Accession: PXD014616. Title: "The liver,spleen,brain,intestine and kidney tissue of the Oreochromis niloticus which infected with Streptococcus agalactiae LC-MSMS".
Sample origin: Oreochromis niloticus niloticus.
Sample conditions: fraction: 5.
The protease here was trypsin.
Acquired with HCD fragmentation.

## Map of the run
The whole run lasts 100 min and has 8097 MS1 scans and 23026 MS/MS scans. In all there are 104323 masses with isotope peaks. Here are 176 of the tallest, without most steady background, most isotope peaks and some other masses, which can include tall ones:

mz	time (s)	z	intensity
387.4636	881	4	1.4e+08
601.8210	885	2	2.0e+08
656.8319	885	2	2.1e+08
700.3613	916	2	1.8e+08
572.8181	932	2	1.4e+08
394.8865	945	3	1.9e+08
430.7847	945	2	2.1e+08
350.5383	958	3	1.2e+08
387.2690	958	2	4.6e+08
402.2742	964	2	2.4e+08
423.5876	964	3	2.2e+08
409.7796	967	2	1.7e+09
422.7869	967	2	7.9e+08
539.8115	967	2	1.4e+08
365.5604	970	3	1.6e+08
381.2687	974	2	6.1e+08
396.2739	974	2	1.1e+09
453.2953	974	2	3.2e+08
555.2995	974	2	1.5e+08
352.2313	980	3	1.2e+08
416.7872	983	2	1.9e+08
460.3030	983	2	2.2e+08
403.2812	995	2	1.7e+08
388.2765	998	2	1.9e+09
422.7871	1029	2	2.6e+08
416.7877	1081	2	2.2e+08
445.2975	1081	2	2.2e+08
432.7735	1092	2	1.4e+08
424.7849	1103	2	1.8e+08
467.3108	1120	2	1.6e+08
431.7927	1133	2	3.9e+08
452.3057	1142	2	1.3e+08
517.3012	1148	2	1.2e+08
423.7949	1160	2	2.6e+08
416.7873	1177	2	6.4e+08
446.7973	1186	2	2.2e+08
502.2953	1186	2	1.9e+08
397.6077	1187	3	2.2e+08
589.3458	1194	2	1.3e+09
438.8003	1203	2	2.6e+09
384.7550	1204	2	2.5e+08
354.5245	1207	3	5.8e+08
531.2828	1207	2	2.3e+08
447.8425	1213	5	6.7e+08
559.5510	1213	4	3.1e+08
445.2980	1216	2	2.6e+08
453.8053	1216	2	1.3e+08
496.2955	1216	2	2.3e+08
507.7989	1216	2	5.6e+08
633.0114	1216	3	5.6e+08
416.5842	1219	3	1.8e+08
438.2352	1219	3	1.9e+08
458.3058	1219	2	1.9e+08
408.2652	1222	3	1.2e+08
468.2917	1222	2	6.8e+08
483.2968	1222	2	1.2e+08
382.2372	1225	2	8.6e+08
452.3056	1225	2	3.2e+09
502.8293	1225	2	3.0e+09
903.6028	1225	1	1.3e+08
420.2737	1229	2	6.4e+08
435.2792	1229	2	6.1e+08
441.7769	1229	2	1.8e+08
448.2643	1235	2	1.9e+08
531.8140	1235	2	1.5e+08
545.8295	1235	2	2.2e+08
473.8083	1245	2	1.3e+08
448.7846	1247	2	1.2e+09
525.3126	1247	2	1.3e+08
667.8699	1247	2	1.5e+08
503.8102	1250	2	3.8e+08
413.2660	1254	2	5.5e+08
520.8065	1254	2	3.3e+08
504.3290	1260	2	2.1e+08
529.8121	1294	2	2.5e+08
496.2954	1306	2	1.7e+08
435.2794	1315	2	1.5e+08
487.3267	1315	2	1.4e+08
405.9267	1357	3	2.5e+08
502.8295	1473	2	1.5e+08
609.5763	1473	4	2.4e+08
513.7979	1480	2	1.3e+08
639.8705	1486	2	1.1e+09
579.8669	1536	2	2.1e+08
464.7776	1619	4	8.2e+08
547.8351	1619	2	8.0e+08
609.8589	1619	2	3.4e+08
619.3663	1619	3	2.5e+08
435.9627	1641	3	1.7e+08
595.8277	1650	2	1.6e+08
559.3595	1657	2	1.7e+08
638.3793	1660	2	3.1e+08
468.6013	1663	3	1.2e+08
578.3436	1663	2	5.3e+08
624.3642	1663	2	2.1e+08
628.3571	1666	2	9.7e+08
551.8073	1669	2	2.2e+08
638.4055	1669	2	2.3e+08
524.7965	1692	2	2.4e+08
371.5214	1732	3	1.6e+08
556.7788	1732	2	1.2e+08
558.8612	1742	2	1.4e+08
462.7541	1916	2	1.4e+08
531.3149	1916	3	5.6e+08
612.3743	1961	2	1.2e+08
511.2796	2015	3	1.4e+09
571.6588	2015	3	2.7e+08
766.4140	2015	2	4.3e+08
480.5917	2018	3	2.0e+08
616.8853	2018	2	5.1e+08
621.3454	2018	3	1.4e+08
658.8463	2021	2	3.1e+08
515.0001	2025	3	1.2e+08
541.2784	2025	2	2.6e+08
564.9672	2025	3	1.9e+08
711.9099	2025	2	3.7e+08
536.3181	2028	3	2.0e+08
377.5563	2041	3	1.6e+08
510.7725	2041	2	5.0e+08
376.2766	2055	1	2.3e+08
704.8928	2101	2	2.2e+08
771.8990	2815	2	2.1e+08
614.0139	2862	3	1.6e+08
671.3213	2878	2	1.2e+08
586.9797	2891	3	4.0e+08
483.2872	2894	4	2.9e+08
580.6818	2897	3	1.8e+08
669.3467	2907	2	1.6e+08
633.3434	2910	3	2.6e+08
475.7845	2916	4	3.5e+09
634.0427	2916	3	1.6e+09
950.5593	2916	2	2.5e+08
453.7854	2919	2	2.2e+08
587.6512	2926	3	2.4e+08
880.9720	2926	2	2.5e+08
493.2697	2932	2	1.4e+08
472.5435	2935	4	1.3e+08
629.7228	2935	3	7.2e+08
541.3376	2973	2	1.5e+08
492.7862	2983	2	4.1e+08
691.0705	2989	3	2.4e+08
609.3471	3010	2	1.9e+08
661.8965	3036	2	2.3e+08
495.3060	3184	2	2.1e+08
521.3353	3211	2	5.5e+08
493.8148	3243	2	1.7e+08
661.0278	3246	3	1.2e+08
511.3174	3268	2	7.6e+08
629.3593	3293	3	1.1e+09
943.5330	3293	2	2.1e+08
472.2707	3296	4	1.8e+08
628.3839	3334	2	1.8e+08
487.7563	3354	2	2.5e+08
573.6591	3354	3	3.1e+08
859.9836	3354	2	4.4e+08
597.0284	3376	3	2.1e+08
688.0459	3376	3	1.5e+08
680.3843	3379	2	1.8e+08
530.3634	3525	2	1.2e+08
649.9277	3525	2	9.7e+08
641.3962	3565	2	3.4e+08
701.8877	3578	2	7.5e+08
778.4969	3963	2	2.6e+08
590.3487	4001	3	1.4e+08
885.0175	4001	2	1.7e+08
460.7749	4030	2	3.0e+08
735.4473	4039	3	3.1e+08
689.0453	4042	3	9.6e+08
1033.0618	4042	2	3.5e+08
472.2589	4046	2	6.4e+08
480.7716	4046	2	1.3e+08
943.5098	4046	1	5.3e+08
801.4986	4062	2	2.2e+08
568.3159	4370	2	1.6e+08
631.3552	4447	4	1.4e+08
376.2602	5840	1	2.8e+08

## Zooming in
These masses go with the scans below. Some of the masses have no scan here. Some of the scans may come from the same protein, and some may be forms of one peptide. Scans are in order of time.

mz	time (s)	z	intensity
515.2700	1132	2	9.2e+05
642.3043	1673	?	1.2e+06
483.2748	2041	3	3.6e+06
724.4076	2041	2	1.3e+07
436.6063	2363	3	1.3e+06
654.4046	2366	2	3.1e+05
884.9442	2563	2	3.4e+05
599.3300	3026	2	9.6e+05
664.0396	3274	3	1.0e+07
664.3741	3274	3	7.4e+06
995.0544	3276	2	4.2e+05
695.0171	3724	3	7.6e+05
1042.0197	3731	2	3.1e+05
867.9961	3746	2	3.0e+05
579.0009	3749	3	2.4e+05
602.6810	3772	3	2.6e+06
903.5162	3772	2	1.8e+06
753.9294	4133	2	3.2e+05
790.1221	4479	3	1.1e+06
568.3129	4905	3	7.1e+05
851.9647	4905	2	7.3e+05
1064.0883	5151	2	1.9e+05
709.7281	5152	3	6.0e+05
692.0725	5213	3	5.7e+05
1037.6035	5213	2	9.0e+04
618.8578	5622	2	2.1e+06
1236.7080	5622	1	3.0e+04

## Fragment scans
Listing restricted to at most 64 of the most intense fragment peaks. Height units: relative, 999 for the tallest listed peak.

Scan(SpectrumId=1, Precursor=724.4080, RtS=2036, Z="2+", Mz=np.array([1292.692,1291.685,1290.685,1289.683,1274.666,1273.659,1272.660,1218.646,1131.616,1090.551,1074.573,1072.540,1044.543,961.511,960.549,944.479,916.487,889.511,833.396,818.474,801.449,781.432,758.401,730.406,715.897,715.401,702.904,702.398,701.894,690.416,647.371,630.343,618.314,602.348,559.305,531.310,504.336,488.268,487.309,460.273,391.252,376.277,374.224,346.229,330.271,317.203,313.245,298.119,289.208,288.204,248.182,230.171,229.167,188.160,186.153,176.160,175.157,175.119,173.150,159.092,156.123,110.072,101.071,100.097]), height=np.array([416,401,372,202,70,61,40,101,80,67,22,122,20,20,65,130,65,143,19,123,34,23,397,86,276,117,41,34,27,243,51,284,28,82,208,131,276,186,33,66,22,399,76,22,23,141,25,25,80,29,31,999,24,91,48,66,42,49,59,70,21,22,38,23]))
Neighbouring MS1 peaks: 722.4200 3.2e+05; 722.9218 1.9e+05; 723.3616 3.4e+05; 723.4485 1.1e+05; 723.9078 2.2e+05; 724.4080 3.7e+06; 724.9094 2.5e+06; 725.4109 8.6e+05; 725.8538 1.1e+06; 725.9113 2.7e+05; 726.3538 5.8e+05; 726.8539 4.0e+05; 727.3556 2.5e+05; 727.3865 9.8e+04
Explained peaks:
- 376.277: y1 +K[TMT6plex]
- 504.336: y2 +Q
- 690.416: y3 +W
- 818.474: y4 +Q
- 889.511: y5 +A
- 960.549: y6 +A
- 1131.616: y8 +GN
- 317.203: b1 +[TMT6plex]-S
- 374.224: b2 +G
- 488.268: b3 +N
- 559.305: b4 +A
- 630.343: b5 +A
- 758.401: b6 +Q
- 944.479: b7 +W
- 1072.540: b8 +Q
- 487.309: y2-NH3
- 801.449: y4-NH3
- 289.208: a1
- 346.229: a2
- 460.273: a3
- 531.310: a4
- 602.348: a5
- 730.406: a6
- 916.487: a7
- 1044.543: a8
- 715.401: prec-H2O++
- 715.897: prec-NH3++
- 101.071: immonium Q
- 159.092: immonium W
- 230.171: cleaved tag
Candidate peptides:
1. [TMT6plex]-SGNAAQWQK[TMT6plex] (prob. 0.99)
Source protein: Zgc:152830 (zgc:152830, I3KAK5)

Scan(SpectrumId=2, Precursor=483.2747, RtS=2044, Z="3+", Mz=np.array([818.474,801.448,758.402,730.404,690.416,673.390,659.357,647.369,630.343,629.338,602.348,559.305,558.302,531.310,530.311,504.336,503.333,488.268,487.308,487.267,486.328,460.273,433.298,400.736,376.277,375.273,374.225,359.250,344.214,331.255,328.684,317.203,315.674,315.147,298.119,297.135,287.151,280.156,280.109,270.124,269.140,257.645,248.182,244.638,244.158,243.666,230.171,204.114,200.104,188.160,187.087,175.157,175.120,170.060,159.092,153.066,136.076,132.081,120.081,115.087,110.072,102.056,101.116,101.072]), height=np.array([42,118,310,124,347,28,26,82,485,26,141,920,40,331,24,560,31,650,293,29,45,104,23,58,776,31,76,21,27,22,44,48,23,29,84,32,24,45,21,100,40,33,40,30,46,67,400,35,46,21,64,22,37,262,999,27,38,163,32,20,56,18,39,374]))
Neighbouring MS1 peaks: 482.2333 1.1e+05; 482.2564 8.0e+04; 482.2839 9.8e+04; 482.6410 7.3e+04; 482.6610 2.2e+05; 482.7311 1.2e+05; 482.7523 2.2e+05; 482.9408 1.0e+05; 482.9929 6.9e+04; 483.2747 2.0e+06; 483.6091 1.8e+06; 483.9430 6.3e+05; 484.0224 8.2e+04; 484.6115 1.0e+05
The same neutral mass as scan 1, in a different charge state and at about the same time. The peaks in common include scan 1's b3, b4, b5, b6, y1, y2, y3 and y4.
Explained peaks:
- 376.277: y1 +K[TMT6plex]
- 504.336: y2 +Q
- 690.416: y3 +W
- 818.474: y4 +Q
- 317.203: b1 +[TMT6plex]-S
- 374.225: b2 +G
- 488.268: b3 +N
- 559.305: b4 +A
- 630.343: b5 +A
- 758.402: b6 +Q
- 359.250: y1-NH3
- 486.328: y2-H2O
- 487.308: y2-NH3
- 244.158: y2-NH3++
- 673.390: y3-NH3
- 801.448: y4-NH3
- 460.273: a3
- 531.310: a4
- 602.348: a5
- 730.404: a6
- 200.104: int. AQ
- 287.151: int. QW-CO
- 315.147: int. QW
- 101.072: immonium Q
- 159.092: immonium W
- 230.171: cleaved tag
Candidate peptides:
1. [TMT6plex]-SGNAAQWQK[TMT6plex] (prob. 0.99)
Source protein: Zgc:152830 (zgc:152830, I3KAK5)

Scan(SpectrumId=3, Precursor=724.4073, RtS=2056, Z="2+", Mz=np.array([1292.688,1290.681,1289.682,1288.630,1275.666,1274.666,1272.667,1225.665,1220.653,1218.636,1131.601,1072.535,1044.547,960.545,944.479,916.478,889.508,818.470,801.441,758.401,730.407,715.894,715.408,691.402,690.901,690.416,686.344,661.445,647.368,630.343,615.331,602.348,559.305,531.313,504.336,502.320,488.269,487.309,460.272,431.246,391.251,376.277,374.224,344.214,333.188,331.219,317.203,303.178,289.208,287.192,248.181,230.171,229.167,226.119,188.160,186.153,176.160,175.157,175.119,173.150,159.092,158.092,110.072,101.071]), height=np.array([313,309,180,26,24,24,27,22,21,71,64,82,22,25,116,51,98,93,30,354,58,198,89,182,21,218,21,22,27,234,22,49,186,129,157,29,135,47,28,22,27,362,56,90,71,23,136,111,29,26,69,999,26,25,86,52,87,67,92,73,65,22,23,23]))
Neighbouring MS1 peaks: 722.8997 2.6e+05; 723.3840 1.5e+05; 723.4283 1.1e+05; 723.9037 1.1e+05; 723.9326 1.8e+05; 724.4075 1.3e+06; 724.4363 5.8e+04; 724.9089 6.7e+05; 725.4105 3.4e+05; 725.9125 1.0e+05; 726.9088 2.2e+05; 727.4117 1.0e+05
The same precursor as scan 1 and at about the same time. The peaks in common include scan 1's b8, y1, y2, y3, y4, y5, y6 and y8.
Explained peaks:
- 376.277: y1 +K[TMT6plex]
- 504.336: y2 +Q
- 690.416: y3 +W
- 818.470: y4 +Q
- 889.508: y5 +A
- 960.545: y6 +A
- 1131.601: y8 +GN
- 317.203: b1 +[TMT6plex]-S
- 374.224: b2 +G
- 488.269: b3 +N
- 559.305: b4 +A
- 630.343: b5 +A
- 758.401: b6 +Q
- 944.479: b7 +W
- 1072.535: b8 +Q
- 487.309: y2-NH3
- 801.441: y4-NH3
- 289.208: a1
- 460.272: a3
- 531.313: a4
- 602.348: a5
- 730.407: a6
- 1044.547: a8
- 715.408: prec-H2O++
- 715.894: prec-NH3++
- 101.071: immonium Q
- 159.092: immonium W
- 230.171: cleaved tag
Candidate peptides:
1. [TMT6plex]-SGNAAQWQK[TMT6plex] (prob. 0.99)
Source protein: Zgc:152830 (zgc:152830, I3KAK5)

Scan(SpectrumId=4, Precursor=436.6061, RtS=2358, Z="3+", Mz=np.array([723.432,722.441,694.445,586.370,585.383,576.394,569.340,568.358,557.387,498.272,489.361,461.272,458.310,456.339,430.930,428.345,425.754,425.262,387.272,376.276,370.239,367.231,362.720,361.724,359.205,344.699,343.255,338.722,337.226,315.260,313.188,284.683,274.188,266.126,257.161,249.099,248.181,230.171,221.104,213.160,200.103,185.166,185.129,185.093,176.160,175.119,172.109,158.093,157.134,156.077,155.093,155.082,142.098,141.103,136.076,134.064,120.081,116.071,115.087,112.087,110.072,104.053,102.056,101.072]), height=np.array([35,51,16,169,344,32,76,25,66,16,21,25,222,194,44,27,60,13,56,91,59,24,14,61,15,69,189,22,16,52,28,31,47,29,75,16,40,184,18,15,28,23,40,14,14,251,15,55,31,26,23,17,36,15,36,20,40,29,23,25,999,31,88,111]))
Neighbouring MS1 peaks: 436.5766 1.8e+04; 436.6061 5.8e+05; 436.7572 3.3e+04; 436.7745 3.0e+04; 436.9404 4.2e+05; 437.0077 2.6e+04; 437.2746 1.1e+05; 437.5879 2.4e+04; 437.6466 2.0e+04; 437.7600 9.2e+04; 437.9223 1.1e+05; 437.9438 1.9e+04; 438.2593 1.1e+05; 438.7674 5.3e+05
Explained peaks:
- 175.119: y1 +R
- 274.188: y2 +V
- 387.272: y3 +L
- 458.310: y4 +A
- 586.370: y5 +Q
- 723.432: y6 +H
- 343.255: b1 +[TMT6plex]-L
- 456.339: b2 +L
- 585.383: b3 +E
- 722.441: b4 +H
- 361.724: b4++
- 425.754: b5++ +Q
- 461.272: b6++ +A
- 158.093: y1-NH3
- 257.161: y2-NH3
- 569.340: y5-NH3
- 315.260: a1
- 428.345: a2
- 557.387: a3
- 694.445: a4
- 430.930: prec-NH3+++
- 157.134: int. AL-CO
- 172.109: int. QA-CO
- 185.129: int. AL
- 185.166: int. LV-CO
- 200.103: int. QA
- 213.160: int. LV
- 266.126: int. HQ
- 313.188: int. QAL
- 101.072: immonium Q
- 102.056: immonium E
- 110.072: immonium H
- 112.087: immonium R-NH3
- 230.171: cleaved tag
Candidate peptides:
1. [TMT6plex]-LLEHQALVR (prob. 0.99)
Source protein: Putative protein-lysine deacylase ABHD14B (ABHD14B, I3J848)

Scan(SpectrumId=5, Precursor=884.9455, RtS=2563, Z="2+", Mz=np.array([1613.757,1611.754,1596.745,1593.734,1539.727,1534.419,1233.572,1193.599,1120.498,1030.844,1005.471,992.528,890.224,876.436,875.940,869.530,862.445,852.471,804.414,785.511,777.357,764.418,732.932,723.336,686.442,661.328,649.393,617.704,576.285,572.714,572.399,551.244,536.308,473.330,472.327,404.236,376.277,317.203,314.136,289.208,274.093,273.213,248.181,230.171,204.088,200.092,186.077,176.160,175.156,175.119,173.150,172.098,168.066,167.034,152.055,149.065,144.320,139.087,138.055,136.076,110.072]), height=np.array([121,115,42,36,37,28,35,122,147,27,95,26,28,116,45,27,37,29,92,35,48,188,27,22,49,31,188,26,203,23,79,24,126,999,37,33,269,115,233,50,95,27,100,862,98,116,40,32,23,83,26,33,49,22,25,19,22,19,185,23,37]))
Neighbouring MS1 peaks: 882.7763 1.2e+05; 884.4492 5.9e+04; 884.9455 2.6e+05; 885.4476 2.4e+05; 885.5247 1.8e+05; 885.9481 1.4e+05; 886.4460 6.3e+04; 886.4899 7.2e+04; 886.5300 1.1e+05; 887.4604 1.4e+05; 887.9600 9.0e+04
Explained peaks:
- 376.277: y1 +K[TMT6plex]
- 536.308: y2 +C[Carbamidomethyl]
- 649.393: y3 +I
- 764.418: y4 +D
- 992.528: y6 +LD
- 1193.599: y8 +SN
- 317.203: b1 +[TMT6plex]-S
- 404.236: b2 +S
- 576.285: b4 +GD
- 777.357: b6 +SN
- 1005.471: b8 +LD
- 1120.498: b9 +D
- 1233.572: b10 +I
- 289.208: a1
- 875.940: prec-H2O++
- 876.436: prec-NH3++
- 230.171: cleaved tag
Candidate peptides:
1. [TMT6plex]-SSGDSNLDDIC[Carbamidomethyl]K[TMT6plex] (prob. 0.99)
Source protein: WASH complex subunit 5 (WASHC5, A0A669EQA2)

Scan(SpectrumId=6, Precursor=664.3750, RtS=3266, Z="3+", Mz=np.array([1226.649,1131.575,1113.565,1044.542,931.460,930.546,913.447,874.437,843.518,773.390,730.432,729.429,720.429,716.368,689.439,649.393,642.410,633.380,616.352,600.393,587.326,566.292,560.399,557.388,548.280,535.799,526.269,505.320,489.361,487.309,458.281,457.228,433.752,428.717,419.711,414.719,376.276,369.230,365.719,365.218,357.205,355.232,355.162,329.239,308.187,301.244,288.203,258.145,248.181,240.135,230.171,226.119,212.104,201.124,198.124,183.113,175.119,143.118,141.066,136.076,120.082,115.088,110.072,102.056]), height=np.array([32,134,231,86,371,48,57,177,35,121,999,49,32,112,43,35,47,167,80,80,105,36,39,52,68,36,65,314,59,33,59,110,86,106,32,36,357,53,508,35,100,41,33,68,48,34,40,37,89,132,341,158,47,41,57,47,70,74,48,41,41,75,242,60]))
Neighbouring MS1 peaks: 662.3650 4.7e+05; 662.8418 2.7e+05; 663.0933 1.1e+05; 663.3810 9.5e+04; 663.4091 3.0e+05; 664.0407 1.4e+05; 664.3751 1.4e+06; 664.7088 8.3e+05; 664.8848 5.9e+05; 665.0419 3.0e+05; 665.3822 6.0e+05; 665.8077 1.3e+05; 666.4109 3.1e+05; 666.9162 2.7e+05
Explained peaks:
- 376.276: y1 +K[TMT6plex]
- 489.361: y2 +L
- 649.393: y3 +C[Carbamidomethyl]
- 720.429: y4 +A
- 329.239: b1 +[TMT6plex]-V
- 600.393: b4 +TLG
- 369.230: b5++ +H
- 433.752: b6++ +E
- 535.799: b8++ +FG
- 301.244: a1
- 102.056: immonium E
- 110.072: immonium H
- 120.082: immonium F
- 230.171: cleaved tag
Candidate peptides:
1. [TMT6plex]-VTLGHEFGAGAAC[Carbamidomethyl]LK[TMT6plex] as its M+2 isotope (prob. 0.95)
Source protein: Testin (TES, A0A669BW87)

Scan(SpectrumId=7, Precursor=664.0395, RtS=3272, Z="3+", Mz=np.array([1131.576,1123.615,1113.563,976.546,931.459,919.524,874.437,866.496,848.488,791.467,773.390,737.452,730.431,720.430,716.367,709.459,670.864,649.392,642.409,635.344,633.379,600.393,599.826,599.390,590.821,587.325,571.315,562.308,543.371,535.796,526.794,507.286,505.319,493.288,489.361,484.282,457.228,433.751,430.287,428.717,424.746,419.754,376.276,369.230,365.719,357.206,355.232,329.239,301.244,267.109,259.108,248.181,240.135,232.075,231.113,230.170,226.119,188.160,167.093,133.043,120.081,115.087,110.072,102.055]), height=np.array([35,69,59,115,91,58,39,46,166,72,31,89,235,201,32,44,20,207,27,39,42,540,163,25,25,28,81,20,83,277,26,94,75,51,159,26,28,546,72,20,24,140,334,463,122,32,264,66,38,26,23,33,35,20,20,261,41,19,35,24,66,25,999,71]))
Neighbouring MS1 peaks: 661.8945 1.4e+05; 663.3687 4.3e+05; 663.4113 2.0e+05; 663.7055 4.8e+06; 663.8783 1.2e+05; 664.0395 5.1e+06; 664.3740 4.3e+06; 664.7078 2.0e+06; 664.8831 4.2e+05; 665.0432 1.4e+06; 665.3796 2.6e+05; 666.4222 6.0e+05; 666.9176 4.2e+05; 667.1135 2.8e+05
Explained peaks:
- 376.276: y1 +K[TMT6plex]
- 489.361: y2 +L
- 649.392: y3 +C[Carbamidomethyl]
- 720.430: y4 +A
- 791.467: y5 +A
- 848.488: y6 +G
- 424.746: y6++
- 919.524: y7 +A
- 976.546: y8 +G
- 1123.615: y9 +F
- 562.308: y9++
- 329.239: b1 +[TMT6plex]-V
- 430.287: b2 +T
- 543.371: b3 +L
- 600.393: b4 +G
- 737.452: b5 +H
- 369.230: b5++
- 866.496: b6 +E
- 433.751: b6++
- 507.286: b7++ +F
- 535.796: b8++ +G
- 571.315: b9++ +A
- 599.826: b10++ +G
- 635.344: b11++ +A
- 670.864: b12++ +A
- 526.794: b8-H2O++
- 590.821: b10-H2O++
- 301.244: a1
- 709.459: a5
- 232.075: int. AC[Carbamidomethyl]
- 267.109: int. HE
- 102.055: immonium E
- 110.072: immonium H
- 120.081: immonium F
- 133.043: immonium C(cam)
- 230.170: cleaved tag
Candidate peptides:
1. [TMT6plex]-VTLGHEFGAGAAC[Carbamidomethyl]LK[TMT6plex] as its M+1 isotope (prob. 0.99)
Source protein: Testin (TES, A0A669BW87)

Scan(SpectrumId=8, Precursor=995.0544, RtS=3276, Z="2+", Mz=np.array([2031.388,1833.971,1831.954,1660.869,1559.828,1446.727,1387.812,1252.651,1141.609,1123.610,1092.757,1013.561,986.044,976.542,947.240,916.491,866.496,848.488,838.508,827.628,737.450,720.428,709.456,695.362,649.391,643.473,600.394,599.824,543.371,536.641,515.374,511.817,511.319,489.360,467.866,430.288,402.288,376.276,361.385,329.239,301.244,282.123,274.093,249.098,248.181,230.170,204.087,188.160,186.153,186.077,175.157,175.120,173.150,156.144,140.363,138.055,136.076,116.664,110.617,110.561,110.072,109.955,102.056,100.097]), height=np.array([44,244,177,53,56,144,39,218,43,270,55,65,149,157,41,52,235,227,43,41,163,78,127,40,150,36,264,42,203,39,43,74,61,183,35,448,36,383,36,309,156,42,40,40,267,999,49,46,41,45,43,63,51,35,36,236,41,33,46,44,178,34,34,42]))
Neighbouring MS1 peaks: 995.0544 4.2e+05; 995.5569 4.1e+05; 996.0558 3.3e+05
Explained peaks:
- 376.276: y1 +K[TMT6plex]
- 489.360: y2 +L
- 649.391: y3 +C[Carbamidomethyl]
- 720.428: y4 +A
- 848.488: y6 +GA
- 976.542: y8 +GA
- 1123.610: y9 +F
- 1252.651: y10 +E
- 695.362: y11++ +H
- 1446.727: y12 +G
- 1559.828: y13 +L
- 1660.869: y14 +T
- 329.239: b1 +[TMT6plex]-V
- 430.288: b2 +T
- 543.371: b3 +L
- 600.394: b4 +G
- 737.450: b5 +H
- 866.496: b6 +E
- 1013.561: b7 +F
- 1141.609: b9 +GA
- 599.824: b10++ +G
- 301.244: a1
- 402.288: a2
- 515.374: a3
- 709.456: a5
- 986.044: prec-H2O++
- 102.056: immonium E
- 110.072: immonium H
- 230.170: cleaved tag
Candidate peptides:
1. [TMT6plex]-VTLGHEFGAGAAC[Carbamidomethyl]LK[TMT6plex] (prob. 0.99)
Source protein: Testin (TES, A0A669BW87)

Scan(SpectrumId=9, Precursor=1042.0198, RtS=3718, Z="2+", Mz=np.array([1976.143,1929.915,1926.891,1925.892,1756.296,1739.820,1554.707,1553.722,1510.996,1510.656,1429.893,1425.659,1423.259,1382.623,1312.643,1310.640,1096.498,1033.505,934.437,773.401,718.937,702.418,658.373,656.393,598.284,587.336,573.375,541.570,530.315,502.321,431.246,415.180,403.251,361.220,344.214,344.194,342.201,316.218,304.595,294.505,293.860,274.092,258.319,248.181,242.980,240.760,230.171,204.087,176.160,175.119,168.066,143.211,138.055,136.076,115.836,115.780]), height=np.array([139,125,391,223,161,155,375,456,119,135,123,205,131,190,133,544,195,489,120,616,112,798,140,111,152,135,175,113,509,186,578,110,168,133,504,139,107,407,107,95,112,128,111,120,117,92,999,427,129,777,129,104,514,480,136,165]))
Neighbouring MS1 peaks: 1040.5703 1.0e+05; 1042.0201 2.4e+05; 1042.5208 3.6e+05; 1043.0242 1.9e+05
Explained peaks:
- 175.119: y1 +R
- 361.220: y3 +VS
- 573.375: y5 +LV
- 702.418: y6 +E
- 1310.640: y11
- 1425.659: y12 +D
- 1553.722: y14 +GA
- 1739.820: y16 +SV
- 344.214: b1 +[TMT6plex]-N
- 431.246: b2 +S
- 530.315: b3 +V
- 587.336: b4 +G
- 658.373: b5 +A
- 773.401: b6 +D
- 1096.498: b8 +C[Carbamidomethyl]Y
- 1510.656: b12
- 344.194: y3-NH3
- 316.218: a1
- 403.251: a2
- 502.321: a3
- 1033.505: prec-NH3++
- 342.201: int. ELV
- 415.180: int. VADE
- 136.076: immonium Y
- 230.171: cleaved tag
Candidate peptides:
1. [TMT6plex]-NSVGADC[Carbamidomethyl]YVADELVVSR (prob. 0.99)
Source protein: Zgc:152830 (zgc:152830, I3KAK5)

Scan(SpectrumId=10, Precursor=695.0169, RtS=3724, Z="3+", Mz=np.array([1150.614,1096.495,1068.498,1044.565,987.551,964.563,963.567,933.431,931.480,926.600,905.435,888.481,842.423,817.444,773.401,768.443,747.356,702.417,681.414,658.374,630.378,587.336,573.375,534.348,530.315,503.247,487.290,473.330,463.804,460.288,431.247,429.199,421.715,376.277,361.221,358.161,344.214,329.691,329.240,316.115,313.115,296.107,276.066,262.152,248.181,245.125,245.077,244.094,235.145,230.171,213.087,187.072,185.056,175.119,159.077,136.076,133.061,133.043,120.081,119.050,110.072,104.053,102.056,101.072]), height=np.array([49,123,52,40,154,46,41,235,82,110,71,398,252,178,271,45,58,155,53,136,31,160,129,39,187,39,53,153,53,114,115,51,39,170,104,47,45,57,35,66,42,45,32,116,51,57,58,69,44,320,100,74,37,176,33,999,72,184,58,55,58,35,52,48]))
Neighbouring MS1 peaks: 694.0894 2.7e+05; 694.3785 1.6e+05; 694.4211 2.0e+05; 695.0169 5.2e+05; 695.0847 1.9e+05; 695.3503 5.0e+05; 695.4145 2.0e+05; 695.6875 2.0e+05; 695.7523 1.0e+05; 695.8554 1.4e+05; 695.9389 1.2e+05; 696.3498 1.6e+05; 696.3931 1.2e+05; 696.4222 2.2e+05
Same neutral mass as scan 9, in a different charge state and at about the same time. Recurring here: scan 9's b4, b5, b6, b8, y1, y3, y5 and y6.
Explained peaks:
- 175.119: y1 +R
- 262.152: y2 +S
- 361.221: y3 +V
- 460.288: y4 +V
- 573.375: y5 +L
- 702.417: y6 +E
- 817.444: y7 +D
- 888.481: y8 +A
- 987.551: y9 +V
- 1150.614: y10 +Y
- 344.214: b1 +[TMT6plex]-N
- 431.247: b2 +S
- 530.315: b3 +V
- 587.336: b4 +G
- 658.374: b5 +A
- 773.401: b6 +D
- 933.431: b7 +C[Carbamidomethyl]
- 1096.495: b8 +Y
- 245.125: y2-NH3
- 630.378: a5
- 905.435: a7
- 1068.498: a8
- 159.077: int. AD-CO
- 187.072: int. AD
- 244.094: int. GAD
- 245.077: int. DE
- 276.066: int. DC[Carbamidomethyl]
- 316.115: int. ADE
- 358.161: int. DEL
- 429.199: int. ADEL
- 102.056: immonium E
- 133.043: immonium C(cam)
- 136.076: immonium Y
- 230.171: cleaved tag
Candidate peptides:
1. [TMT6plex]-NSVGADC[Carbamidomethyl]YVADELVVSR (prob. 0.99)
Source protein: Zgc:152830 (zgc:152830, I3KAK5)

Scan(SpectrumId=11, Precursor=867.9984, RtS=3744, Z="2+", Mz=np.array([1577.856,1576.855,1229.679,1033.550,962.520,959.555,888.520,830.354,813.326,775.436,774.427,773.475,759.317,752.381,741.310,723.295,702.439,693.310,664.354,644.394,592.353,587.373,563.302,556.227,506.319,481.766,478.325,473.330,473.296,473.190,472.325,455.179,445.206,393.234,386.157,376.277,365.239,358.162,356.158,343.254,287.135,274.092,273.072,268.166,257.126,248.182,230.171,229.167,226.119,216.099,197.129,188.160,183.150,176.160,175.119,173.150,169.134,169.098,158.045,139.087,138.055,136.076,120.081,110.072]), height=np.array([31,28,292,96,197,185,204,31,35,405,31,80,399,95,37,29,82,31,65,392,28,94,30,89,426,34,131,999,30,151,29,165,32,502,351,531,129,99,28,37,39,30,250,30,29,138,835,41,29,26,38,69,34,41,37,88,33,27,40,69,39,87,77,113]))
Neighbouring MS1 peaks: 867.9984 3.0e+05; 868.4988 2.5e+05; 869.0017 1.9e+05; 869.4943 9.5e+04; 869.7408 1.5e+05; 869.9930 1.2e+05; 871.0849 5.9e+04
Explained peaks:
- 376.277: y1 +K[TMT6plex]
- 592.353: y3 +TD
- 752.381: y4 +C[Carbamidomethyl]
- 962.520: y6 +PI
- 481.766: y6++
- 1033.550: y7 +A
- 1229.679: y9 +PV
- 393.234: b1 +[TMT6plex]-Y
- 506.319: b2 +I
- 702.439: b4 +PV
- 773.475: b5 +A
- 473.296: y2-H2O
- 365.239: a1
- 478.325: a2
- 268.166: int. PVA
- 136.076: immonium Y
- 230.171: cleaved tag
Candidate peptides:
1. [TMT6plex]-YIPVAPIC[Carbamidomethyl]TDK[TMT6plex] (prob. 0.99)
Source protein: Putative protein-lysine deacylase ABHD14B (ABHD14B, I3J848)

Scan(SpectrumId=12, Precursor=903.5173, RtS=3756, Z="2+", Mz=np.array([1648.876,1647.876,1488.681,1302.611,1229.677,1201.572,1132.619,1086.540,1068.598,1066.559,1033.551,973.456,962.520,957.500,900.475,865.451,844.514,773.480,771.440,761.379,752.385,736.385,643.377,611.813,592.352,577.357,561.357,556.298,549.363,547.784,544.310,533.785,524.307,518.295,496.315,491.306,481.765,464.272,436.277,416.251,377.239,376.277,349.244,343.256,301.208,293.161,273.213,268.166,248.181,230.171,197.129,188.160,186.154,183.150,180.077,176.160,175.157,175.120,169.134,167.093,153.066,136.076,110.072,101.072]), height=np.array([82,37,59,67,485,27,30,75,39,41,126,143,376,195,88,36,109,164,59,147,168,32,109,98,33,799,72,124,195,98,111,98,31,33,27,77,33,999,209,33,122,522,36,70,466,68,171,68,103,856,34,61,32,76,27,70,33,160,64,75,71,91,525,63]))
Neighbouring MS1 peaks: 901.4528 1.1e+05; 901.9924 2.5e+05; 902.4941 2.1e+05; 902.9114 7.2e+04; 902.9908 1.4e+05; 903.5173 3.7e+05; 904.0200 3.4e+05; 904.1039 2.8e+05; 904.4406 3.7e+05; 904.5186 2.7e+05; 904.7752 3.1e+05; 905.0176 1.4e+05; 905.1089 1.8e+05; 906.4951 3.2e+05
Against scan 11, the neutral mass is about 71.04 Da heavier. Recurring here: scan 11's y1, y3, y4, y6, y6++, y7 and y9. Moved by the same mass: scan 11's b1 to 464.272 (b2 here), b2 to 577.357 (b3 here), b4 to 773.480 (b5 here), b5 to 844.514 (b6 here).
Explained peaks:
- 376.277: y1 +K[TMT6plex]
- 491.306: y2 +D
- 592.352: y3 +T
- 752.385: y4 +C[Carbamidomethyl]
- 962.520: y6 +PI
- 481.765: y6++
- 1033.551: y7 +A
- 1132.619: y8 +V
- 1229.677: y9 +P
- 301.208: b1 +[TMT6plex]-A
- 464.272: b2 +Y
- 577.357: b3 +I
- 773.480: b5 +PV
- 844.514: b6 +A
- 273.213: a1
- 436.277: a2
- 549.363: a3
- 169.134: int. PV-CO
- 197.129: int. PV
- 268.166: int. PVA
- 136.076: immonium Y
- 230.171: cleaved tag
Candidate peptides:
1. [TMT6plex]-AYIPVAPIC[Carbamidomethyl]TDK[TMT6plex] (prob. 0.99)
Source protein: Putative protein-lysine deacylase ABHD14B (ABHD14B, I3J848)

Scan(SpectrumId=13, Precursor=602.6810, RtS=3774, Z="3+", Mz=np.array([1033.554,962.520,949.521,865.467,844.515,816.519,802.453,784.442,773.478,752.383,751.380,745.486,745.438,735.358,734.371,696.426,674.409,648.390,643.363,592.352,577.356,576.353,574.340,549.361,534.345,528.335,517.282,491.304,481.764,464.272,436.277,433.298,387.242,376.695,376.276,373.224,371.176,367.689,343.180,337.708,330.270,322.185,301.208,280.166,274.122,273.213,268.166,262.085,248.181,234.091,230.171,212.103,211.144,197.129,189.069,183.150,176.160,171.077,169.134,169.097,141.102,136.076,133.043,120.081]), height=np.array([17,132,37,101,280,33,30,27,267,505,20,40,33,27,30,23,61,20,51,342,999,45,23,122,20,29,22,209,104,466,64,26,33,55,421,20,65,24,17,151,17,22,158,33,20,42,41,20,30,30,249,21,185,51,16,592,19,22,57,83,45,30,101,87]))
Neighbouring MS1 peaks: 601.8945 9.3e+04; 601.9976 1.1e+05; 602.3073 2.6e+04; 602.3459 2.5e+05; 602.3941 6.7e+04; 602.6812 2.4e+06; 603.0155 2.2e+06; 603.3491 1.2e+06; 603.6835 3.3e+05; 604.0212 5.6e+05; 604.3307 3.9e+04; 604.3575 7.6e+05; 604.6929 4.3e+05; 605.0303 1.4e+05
Same neutral mass as scan 12, at another charge and at about the same time. Recurring here: scan 12's b6, y1, y2, y3, y4, y6, y6++ and y7.
Explained peaks:
- 376.276: y1 +K[TMT6plex]
- 491.304: y2 +D
- 592.352: y3 +T
- 752.383: y4 +C[Carbamidomethyl]
- 376.695: y4++
- 865.467: y5 +I
- 962.520: y6 +P
- 481.764: y6++
- 1033.554: y7 +A
- 517.282: y7++
- 301.208: b1 +[TMT6plex]-A
- 464.272: b2 +Y
- 577.356: b3 +I
- 674.409: b4 +P
- 773.478: b5 +V
- 844.515: b6 +A
- 574.340: y3-H2O
- 734.371: y4-H2O
- 735.358: y4-NH3
- 367.689: y4-H2O++
- 273.213: a1
- 436.277: a2
- 549.361: a3
- 745.486: a5
- 816.519: a6
- 141.102: int. AP-CO
- 169.097: int. AP
- 169.134: int. PV-CO
- 183.150: int. IP-CO
- 197.129: int. PV
- 211.144: int. IP
- 234.091: int. C[Carbamidomethyl]T-CO
- 262.085: int. C[Carbamidomethyl]T
- 268.166: int. PVA
- 274.122: int. IC[Carbamidomethyl]
- 371.176: int. PIC[Carbamidomethyl]
- 133.043: immonium C(cam)
- 136.076: immonium Y
- 230.171: cleaved tag
Candidate peptides:
1. [TMT6plex]-AYIPVAPIC[Carbamidomethyl]TDK[TMT6plex] (prob. 0.99)
Source protein: Putative protein-lysine deacylase ABHD14B (ABHD14B, I3J848)

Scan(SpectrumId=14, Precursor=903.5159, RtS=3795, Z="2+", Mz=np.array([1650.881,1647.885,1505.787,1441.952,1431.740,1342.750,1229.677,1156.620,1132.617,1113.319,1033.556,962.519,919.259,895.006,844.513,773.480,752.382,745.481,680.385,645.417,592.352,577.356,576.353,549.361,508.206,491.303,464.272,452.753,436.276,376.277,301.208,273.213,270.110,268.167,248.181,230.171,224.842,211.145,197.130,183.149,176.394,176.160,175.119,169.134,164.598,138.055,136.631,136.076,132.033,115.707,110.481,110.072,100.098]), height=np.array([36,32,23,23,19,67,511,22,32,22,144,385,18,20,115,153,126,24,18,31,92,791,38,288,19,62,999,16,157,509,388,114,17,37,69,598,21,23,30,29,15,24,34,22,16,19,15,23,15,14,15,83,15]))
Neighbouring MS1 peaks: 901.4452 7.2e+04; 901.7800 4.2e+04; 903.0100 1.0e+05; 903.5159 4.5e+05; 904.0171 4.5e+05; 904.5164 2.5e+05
Same precursor as scan 12. Shared peaks include that scan's y1, y2, y3, y4, y6, y7, y8 and y9.
Explained peaks:
- 376.277: y1 +K[TMT6plex]
- 491.303: y2 +D
- 592.352: y3 +T
- 752.382: y4 +C[Carbamidomethyl]
- 962.519: y6 +PI
- 1033.556: y7 +A
- 1132.617: y8 +V
- 1229.677: y9 +P
- 1342.750: y10 +I
- 301.208: b1 +[TMT6plex]-A
- 464.272: b2 +Y
- 577.356: b3 +I
- 773.480: b5 +PV
- 844.513: b6 +A
- 273.213: a1
- 436.276: a2
- 549.361: a3
- 745.481: a5
- 895.006: prec-NH3++
- 169.134: int. PV-CO
- 183.149: int. IP-CO
- 197.130: int. PV
- 211.145: int. IP
- 268.167: int. PVA
- 136.076: immonium Y
- 230.171: cleaved tag
Candidate peptides:
1. [TMT6plex]-AYIPVAPIC[Carbamidomethyl]TDK[TMT6plex] (prob. 0.99)
Source protein: Putative protein-lysine deacylase ABHD14B (ABHD14B, I3J848)

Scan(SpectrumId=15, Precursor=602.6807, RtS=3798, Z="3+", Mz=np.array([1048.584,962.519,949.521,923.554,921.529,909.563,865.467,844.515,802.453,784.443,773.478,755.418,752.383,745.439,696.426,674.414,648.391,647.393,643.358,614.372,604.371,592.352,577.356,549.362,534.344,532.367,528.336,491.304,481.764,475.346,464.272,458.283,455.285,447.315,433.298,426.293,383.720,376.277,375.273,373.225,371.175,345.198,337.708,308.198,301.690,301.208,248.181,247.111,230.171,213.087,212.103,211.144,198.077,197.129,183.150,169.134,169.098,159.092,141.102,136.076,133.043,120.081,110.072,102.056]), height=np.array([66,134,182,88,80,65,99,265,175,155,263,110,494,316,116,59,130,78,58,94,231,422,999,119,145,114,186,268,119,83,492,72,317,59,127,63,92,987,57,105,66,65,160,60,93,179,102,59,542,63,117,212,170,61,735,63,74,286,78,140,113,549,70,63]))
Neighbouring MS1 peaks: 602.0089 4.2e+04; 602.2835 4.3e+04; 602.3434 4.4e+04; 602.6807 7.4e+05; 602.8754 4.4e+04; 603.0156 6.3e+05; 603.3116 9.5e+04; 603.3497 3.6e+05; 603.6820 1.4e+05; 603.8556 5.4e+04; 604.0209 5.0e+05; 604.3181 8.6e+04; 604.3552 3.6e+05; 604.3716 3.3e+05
Same neutral mass as scan 12, at another charge. The peaks in common include that scan's b5, b6, y1, y2, y3, y4, y6 and y6++.
Explained peaks:
- 376.277: y1 +K[TMT6plex]
- 491.304: y2 +D
- 592.352: y3 +T
- 752.383: y4 +C[Carbamidomethyl]
- 865.467: y5 +I
- 962.519: y6 +P
- 481.764: y6++
- 301.208: b1 +[TMT6plex]-A
- 464.272: b2 +Y
- 577.356: b3 +I
- 674.414: b4 +P
- 773.478: b5 +V
- 844.515: b6 +A
- 923.554: b7-H2O
- 549.362: a3
- 141.102: int. AP-CO
- 169.098: int. AP
- 169.134: int. PV-CO
- 183.150: int. IP-CO
- 197.129: int. PV
- 211.144: int. IP
- 371.175: int. PIC[Carbamidomethyl]
- 133.043: immonium C(cam)
- 136.076: immonium Y
- 230.171: cleaved tag
Candidate peptides:
1. [TMT6plex]-AYIPVAPIC[Carbamidomethyl]TDK[TMT6plex] (prob. 0.99)
Source protein: Putative protein-lysine deacylase ABHD14B (ABHD14B, I3J848)

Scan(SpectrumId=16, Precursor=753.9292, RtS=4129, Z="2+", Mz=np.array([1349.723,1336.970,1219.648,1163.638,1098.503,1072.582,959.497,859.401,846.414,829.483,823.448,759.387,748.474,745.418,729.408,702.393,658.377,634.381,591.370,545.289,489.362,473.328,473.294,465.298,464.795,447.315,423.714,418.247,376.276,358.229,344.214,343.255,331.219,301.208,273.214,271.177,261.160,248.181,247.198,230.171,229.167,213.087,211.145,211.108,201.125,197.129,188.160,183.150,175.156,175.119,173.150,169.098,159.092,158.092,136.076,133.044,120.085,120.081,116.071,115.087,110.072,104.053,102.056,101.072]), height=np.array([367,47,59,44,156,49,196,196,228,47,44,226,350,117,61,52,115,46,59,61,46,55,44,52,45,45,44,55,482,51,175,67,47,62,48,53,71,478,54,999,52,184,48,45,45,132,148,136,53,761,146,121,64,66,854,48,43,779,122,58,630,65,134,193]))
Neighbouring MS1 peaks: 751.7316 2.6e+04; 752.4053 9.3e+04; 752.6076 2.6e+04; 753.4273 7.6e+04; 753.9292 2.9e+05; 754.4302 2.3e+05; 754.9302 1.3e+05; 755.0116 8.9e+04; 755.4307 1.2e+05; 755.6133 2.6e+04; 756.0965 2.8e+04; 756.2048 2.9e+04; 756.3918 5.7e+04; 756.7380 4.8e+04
Explained peaks:
- 175.119: y1 +R
- 331.219: y5++
- 748.474: y6 +S
- 1163.638: y10
- 344.214: b1 +[TMT6plex]-N
- 545.289: b3 +SN
- 759.387: b5 +VD
- 846.414: b6 +S
- 959.497: b7 +I
- 1072.582: b8 +L
- 1219.648: b9 +F
- 158.092: y1-NH3
- 271.177: y2-NH3
- 418.247: y3-NH3
- 745.418: prec-NH3++
- 120.081: immonium F
- 230.171: cleaved tag
Candidate peptides:
1. [TMT6plex]-NSNVDSILFIR (prob. 0.99)
Source protein: Myosin-binding protein C, fast-type (mybpc2b, A0A669BD42)

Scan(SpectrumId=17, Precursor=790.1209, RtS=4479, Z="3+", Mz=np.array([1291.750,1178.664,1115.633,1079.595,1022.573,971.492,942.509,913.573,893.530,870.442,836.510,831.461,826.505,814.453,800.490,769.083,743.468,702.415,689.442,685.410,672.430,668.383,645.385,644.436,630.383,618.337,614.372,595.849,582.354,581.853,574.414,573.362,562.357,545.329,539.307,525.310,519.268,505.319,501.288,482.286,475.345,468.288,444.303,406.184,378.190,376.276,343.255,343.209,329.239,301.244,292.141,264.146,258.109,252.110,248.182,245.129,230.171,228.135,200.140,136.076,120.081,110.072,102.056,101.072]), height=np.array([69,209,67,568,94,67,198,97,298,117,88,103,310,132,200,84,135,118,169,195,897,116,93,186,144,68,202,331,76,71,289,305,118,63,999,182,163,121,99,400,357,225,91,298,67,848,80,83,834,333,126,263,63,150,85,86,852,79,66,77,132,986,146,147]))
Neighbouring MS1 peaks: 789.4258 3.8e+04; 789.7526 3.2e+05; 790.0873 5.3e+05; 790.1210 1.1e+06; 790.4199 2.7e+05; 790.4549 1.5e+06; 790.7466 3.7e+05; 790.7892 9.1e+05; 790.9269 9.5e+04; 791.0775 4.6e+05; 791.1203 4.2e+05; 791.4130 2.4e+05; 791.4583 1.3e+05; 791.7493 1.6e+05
Explained peaks:
- 376.276: y1 +K[TMT6plex]
- 475.345: y2 +V
- 574.414: y3 +V
- 689.442: y4 +D
- 836.510: y5 +F
- 893.530: y6 +G
- 1022.573: y7 +E
- 1079.595: y8 +G
- 1178.664: y9 +V
- 1291.750: y10 +L
- 329.239: b1 +[TMT6plex]-V
- 573.362: b3 +PF
- 672.430: b4 +V
- 826.505: b6 +PG
- 482.286: b7++ +H
- 539.307: b8++ +N
- 595.849: b9++ +L
- 645.385: b10++ +V
- 831.461: b14-H2O++
- 301.244: a1
- 644.436: a4
- 200.140: int. NL-CO
- 228.135: int. NL
- 245.129: int. PF
- 252.110: int. HN
- 292.141: int. PGH
- 406.184: int. PGHN
- 519.268: int. PGHNL
- 618.337: int. PGHNLV
- 102.056: immonium E
- 110.072: immonium H
- 120.081: immonium F
- 230.171: cleaved tag
Candidate peptides:
1. [TMT6plex]-VPFVPGHNLVGEGFDVVK[TMT6plex] (prob. 0.99)
Source protein: Perforin 1.3 (prf1.3, I3JS64)
Another precursor seems to contribute: [TMT6plex]-AAEIAEQLENTTSDYEK[TMT6plex] (3+, m/z 790.74): b3 501.288, y2 505.319, b4 614.372, y3 668.383, b5 685.410, b6 814.453, y5 870.442, b7 942.509, y6 971.492

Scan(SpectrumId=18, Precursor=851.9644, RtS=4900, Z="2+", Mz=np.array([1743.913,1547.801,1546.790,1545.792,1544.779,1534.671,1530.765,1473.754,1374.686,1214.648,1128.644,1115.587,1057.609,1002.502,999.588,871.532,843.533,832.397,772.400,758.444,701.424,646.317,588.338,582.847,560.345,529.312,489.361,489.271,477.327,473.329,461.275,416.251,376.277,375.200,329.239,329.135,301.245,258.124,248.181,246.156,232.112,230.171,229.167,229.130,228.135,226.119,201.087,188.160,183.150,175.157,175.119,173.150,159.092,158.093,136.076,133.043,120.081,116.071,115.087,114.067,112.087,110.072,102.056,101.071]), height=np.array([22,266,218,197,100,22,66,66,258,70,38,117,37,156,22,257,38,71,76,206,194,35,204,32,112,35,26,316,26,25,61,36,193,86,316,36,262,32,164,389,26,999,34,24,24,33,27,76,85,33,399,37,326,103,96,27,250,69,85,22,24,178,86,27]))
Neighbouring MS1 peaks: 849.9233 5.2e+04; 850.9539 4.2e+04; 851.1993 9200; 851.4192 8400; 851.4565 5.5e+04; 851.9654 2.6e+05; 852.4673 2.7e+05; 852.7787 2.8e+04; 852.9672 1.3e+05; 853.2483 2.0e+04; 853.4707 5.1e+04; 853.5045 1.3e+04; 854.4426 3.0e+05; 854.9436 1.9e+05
Explained peaks:
- 175.119: y1 +R
- 246.156: y2 +A
- 375.200: y3 +E
- 646.317: y6 +AAE
- 832.397: y7 +W
- 1002.502: y9 +GL
- 1115.587: y10 +L
- 1214.648: y11 +V
- 1374.686: y12 +C[Carbamidomethyl]
- 329.239: b1 +[TMT6plex]-V
- 489.271: b2 +C[Carbamidomethyl]
- 588.338: b3 +V
- 701.424: b4 +L
- 758.444: b5 +G
- 871.532: b6 +L
- 1057.609: b7 +W
- 1128.644: b8 +A
- 158.093: y1-NH3
- 229.130: y2-NH3
- 301.245: a1
- 461.275: a2
- 560.345: a3
- 843.533: a6
- 201.087: int. AE
- 258.124: int. WA
- 102.056: immonium E
- 112.087: immonium R-NH3
- 133.043: immonium C(cam)
- 159.092: immonium W
- 230.171: cleaved tag
Candidate peptides:
1. [TMT6plex]-VC[Carbamidomethyl]VLGLWAAEEAR (prob. 0.99)
Source protein: Zgc:152830 (zgc:152830, I3KAK5)

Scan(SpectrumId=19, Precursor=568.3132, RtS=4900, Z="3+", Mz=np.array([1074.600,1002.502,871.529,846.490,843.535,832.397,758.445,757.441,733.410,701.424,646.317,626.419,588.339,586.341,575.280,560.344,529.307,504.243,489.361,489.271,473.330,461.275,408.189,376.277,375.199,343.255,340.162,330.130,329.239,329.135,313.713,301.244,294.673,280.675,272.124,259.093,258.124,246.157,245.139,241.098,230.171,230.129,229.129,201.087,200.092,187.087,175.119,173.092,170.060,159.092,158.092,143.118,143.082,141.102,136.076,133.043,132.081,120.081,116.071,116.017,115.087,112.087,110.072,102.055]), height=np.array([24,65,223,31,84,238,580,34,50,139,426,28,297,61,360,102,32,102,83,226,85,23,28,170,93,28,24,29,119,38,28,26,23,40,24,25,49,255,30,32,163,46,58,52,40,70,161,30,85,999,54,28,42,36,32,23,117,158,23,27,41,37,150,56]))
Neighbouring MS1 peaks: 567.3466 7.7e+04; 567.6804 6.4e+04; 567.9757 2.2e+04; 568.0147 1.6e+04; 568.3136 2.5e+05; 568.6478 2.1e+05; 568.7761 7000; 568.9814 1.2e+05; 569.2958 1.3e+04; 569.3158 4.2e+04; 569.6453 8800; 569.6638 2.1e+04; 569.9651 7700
The same neutral mass as scan 18, in a different charge state and at about the same time. Recurring here: that scan's b5, b6, y1, y2, y3, y6, y7 and y9.
Explained peaks:
- 175.119: y1 +R
- 246.157: y2 +A
- 375.199: y3 +E
- 504.243: y4 +E
- 575.280: y5 +A
- 646.317: y6 +A
- 832.397: y7 +W
- 1002.502: y9 +GL
- 329.239: b1 +[TMT6plex]-V
- 489.271: b2 +C[Carbamidomethyl]
- 588.339: b3 +V
- 701.424: b4 +L
- 758.445: b5 +G
- 871.529: b6 +L
- 158.092: y1-NH3
- 229.129: y2-NH3
- 408.189: y7-NH3++
- 301.244: a1
- 461.275: a2
- 560.344: a3
- 843.535: a6
- 115.087: int. AA-CO
- 143.082: int. AA
- 173.092: int. AE-CO
- 201.087: int. AE
- 230.129: int. WA-CO
- 258.124: int. WA
- 259.093: int. EE
- 272.124: int. AAE
- 330.130: int. AEE
- 102.055: immonium E
- 112.087: immonium R-NH3
- 133.043: immonium C(cam)
- 159.092: immonium W
- 230.171: cleaved tag
Candidate peptides:
1. [TMT6plex]-VC[Carbamidomethyl]VLGLWAAEEAR (prob. 0.99)
Source protein: Zgc:152830 (zgc:152830, I3KAK5)

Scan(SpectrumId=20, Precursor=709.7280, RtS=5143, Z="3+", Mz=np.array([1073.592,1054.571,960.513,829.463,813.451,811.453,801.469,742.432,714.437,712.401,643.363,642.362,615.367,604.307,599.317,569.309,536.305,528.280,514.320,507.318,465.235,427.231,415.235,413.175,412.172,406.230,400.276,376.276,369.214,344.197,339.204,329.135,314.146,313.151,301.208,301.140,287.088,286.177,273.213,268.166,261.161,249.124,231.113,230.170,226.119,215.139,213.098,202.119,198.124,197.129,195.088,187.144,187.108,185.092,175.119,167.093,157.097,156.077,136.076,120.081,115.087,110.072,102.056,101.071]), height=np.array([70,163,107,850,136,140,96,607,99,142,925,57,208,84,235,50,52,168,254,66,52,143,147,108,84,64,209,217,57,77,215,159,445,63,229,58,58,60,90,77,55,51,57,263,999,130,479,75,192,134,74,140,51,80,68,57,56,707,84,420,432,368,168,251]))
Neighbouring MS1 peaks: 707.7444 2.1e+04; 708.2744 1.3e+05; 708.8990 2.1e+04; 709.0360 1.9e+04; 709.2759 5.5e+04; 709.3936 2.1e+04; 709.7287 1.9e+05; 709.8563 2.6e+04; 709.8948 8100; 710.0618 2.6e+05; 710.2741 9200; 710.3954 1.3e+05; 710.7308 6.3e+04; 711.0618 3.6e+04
Explained peaks:
- 156.077: y1 +H
- 213.098: y2 +G
- 314.146: y3 +T
- 427.231: y4 +L
- 528.280: y5 +T
- 599.317: y6 +A
- 712.401: y7 +I
- 813.451: y8 +T
- 960.513: y9 +F
- 1073.592: y10 +L
- 301.208: b1 +[TMT6plex]-A
- 400.276: b2 +V
- 514.320: b3 +N
- 643.363: b4 +E
- 742.432: b5 +V
- 829.463: b6 +S
- 1054.571: b8 +PQ
- 195.088: y2-H2O
- 811.453: b6-H2O
- 273.213: a1
- 615.367: a4
- 714.437: a5
- 801.469: a6
- 157.097: int. SP-CO
- 185.092: int. SP
- 187.108: int. VS
- 187.144: int. TI-CO
- 197.129: int. TI-H2O
- 198.124: int. PQ-CO
- 215.139: int. TI
- 226.119: int. PQ
- 231.113: int. FT-H2O
- 249.124: int. FT
- 261.161: int. LF
- 268.166: int. TIA-H2O
- 286.177: int. TIA
- 313.151: int. SPQ
- 339.204: int. PQL
- 101.071: immonium Q
- 102.056: immonium E
- 110.072: immonium H
- 120.081: immonium F
- 230.170: cleaved tag
Candidate peptides:
1. [TMT6plex]-AVNEVSPQLFTIATLTGH (prob. 0.99)
Source protein: Zgc:152830 (zgc:152830, I3KAK5)

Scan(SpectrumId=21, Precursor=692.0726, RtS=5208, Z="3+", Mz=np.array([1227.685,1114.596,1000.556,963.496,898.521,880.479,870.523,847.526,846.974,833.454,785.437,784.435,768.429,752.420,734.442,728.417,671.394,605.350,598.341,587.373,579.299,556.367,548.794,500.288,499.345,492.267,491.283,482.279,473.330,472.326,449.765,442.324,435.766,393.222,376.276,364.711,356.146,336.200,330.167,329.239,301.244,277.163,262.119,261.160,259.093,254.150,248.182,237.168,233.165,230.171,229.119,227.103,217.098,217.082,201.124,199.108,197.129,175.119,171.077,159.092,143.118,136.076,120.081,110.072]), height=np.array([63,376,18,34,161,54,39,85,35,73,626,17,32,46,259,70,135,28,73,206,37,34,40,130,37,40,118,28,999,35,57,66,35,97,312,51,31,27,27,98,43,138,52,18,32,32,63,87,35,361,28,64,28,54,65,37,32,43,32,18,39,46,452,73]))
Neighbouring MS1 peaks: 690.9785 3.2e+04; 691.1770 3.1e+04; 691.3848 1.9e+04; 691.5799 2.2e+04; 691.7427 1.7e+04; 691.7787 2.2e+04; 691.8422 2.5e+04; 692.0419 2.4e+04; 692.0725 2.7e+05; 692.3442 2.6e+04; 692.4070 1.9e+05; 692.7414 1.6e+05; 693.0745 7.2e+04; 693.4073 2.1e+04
Explained peaks:
- 376.276: y1 +K[TMT6plex]
- 473.330: y2 +P
- 237.168: y2++
- 587.373: y3 +N
- 734.442: y4 +F
- 847.526: y5 +L
- 329.239: b1 +[TMT6plex]-V
- 442.324: b2 +L
- 499.345: b3 +G
- 556.367: b4 +G
- 671.394: b5 +D
- 728.417: b6 +G
- 785.437: b7 +G
- 898.521: b8 +I
- 1114.596: b10 +TD
- 1227.685: b11 +I
- 301.244: a1
- 870.523: a8
- 201.124: int. DI-CO
- 217.082: int. TD
- 229.119: int. DI
- 233.165: int. LF-CO
- 261.160: int. LF
- 262.119: int. FN
- 330.167: int. ITD
- 120.081: immonium F
- 230.171: cleaved tag
Candidate peptides:
1. [TMT6plex]-VLGGDGGITDILFNPK[TMT6plex] (prob. 0.99)
Source protein: Perforin 1.3 (prf1.3, I3JS64)

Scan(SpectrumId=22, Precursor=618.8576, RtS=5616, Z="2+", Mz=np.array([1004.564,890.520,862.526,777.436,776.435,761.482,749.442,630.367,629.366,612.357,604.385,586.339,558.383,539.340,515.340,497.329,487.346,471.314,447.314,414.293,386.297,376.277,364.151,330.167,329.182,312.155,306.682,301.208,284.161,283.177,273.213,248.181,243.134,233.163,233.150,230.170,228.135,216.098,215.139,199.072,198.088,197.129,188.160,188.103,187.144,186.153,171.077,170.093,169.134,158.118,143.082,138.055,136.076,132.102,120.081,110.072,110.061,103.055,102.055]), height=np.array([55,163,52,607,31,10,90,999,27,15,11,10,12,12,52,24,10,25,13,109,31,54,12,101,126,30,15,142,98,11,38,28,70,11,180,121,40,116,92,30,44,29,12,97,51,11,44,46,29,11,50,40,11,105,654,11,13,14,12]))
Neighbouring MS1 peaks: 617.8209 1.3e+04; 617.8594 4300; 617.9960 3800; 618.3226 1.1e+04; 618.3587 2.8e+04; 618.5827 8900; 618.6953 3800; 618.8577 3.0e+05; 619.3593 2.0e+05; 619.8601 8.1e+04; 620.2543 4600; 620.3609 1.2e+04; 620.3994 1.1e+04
Explained peaks:
- 132.102: y1 +L
- 233.150: y2 +T
- 301.208: b1 +[TMT6plex]-A
- 414.293: b2 +L
- 515.340: b3 +T
- 630.367: b4 +D
- 777.436: b5 +F
- 890.520: b6 +L
- 1004.564: b7 +N
- 215.139: y2-H2O
- 329.182: y3-H2O
- 330.167: y3-NH3
- 497.329: b3-H2O
- 612.357: b4-H2O
- 273.213: a1
- 386.297: a2
- 487.346: a3
- 749.442: a5
- 862.526: a6
- 188.103: int. NT-CO
- 198.088: int. NT-H2O
- 216.098: int. NT
- 228.135: int. LN
- 364.151: int. TDF
- 120.081: immonium F
- 230.170: cleaved tag
Candidate peptides:
1. [TMT6plex]-ALTDFLNTL (prob. 0.99)
Source protein: Putative protein-lysine deacylase ABHD14B (ABHD14B, I3J848)

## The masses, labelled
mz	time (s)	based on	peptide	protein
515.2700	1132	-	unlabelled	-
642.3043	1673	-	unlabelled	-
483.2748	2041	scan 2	[TMT6plex]-SGNAAQWQK[TMT6plex]	Zgc:152830 (I3KAK5)
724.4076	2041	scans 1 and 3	[TMT6plex]-SGNAAQWQK[TMT6plex]	Zgc:152830 (I3KAK5)
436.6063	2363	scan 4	[TMT6plex]-LLEHQALVR	ABHD14B
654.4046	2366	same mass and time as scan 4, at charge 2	[TMT6plex]-LLEHQALVR	ABHD14B
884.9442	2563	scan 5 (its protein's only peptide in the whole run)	[TMT6plex]-SSGDSNLDDIC[Carbamidomethyl]K[TMT6plex]	WASHC5 (rests on one peptide)
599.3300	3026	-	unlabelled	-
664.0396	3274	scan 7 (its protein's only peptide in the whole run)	[TMT6plex]-VTLGHEFGAGAAC[Carbamidomethyl]LK[TMT6plex] as its M+1 isotope	TES (rests on one peptide)
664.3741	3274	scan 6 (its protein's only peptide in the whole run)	[TMT6plex]-VTLGHEFGAGAAC[Carbamidomethyl]LK[TMT6plex] as its M+2 isotope	TES (rests on one peptide)
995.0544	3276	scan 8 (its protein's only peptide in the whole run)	[TMT6plex]-VTLGHEFGAGAAC[Carbamidomethyl]LK[TMT6plex]	TES (rests on one peptide)
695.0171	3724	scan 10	[TMT6plex]-NSVGADC[Carbamidomethyl]YVADELVVSR	Zgc:152830 (I3KAK5)
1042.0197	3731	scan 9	[TMT6plex]-NSVGADC[Carbamidomethyl]YVADELVVSR	Zgc:152830 (I3KAK5)
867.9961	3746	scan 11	[TMT6plex]-YIPVAPIC[Carbamidomethyl]TDK[TMT6plex]	ABHD14B
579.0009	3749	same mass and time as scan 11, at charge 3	[TMT6plex]-YIPVAPIC[Carbamidomethyl]TDK[TMT6plex]	ABHD14B
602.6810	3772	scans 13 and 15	[TMT6plex]-AYIPVAPIC[Carbamidomethyl]TDK[TMT6plex]	ABHD14B
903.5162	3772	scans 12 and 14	[TMT6plex]-AYIPVAPIC[Carbamidomethyl]TDK[TMT6plex]	ABHD14B
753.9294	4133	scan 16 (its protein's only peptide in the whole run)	[TMT6plex]-NSNVDSILFIR	mybpc2b (rests on one peptide)
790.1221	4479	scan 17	[TMT6plex]-VPFVPGHNLVGEGFDVVK[TMT6plex]	prf1.3
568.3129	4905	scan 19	[TMT6plex]-VC[Carbamidomethyl]VLGLWAAEEAR	Zgc:152830 (I3KAK5)
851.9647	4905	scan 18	[TMT6plex]-VC[Carbamidomethyl]VLGLWAAEEAR	Zgc:152830 (I3KAK5)
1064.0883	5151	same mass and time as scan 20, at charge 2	[TMT6plex]-AVNEVSPQLFTIATLTGH	Zgc:152830 (I3KAK5)
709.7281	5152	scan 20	[TMT6plex]-AVNEVSPQLFTIATLTGH	Zgc:152830 (I3KAK5)
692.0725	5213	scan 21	[TMT6plex]-VLGGDGGITDILFNPK[TMT6plex]	prf1.3
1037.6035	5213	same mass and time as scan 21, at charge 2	[TMT6plex]-VLGGDGGITDILFNPK[TMT6plex]	prf1.3
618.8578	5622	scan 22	[TMT6plex]-ALTDFLNTL	ABHD14B
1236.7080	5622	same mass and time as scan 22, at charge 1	[TMT6plex]-ALTDFLNTL	ABHD14B

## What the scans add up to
- Scans 1, 2, 3, 9, 10, 18, 19 and 20: 4 peptides of Zgc:152830 (zgc:152830, I3KAK5). These scans cover residues 150-162, 320-336, 365-382 and 403-411 of its 516 residues.
- Scans 4, 11, 12, 13, 14, 15 and 22: 4 peptides of Putative protein-lysine deacylase ABHD14B (ABHD14B, I3J848). These scans cover residues 122-142 and 203-211 of its 211 residues.
- Scans 17 and 21: 2 peptides of Perforin 1.3 (prf1.3, I3JS64). These scans cover residues 28-45 and 291-306 of its 566 residues.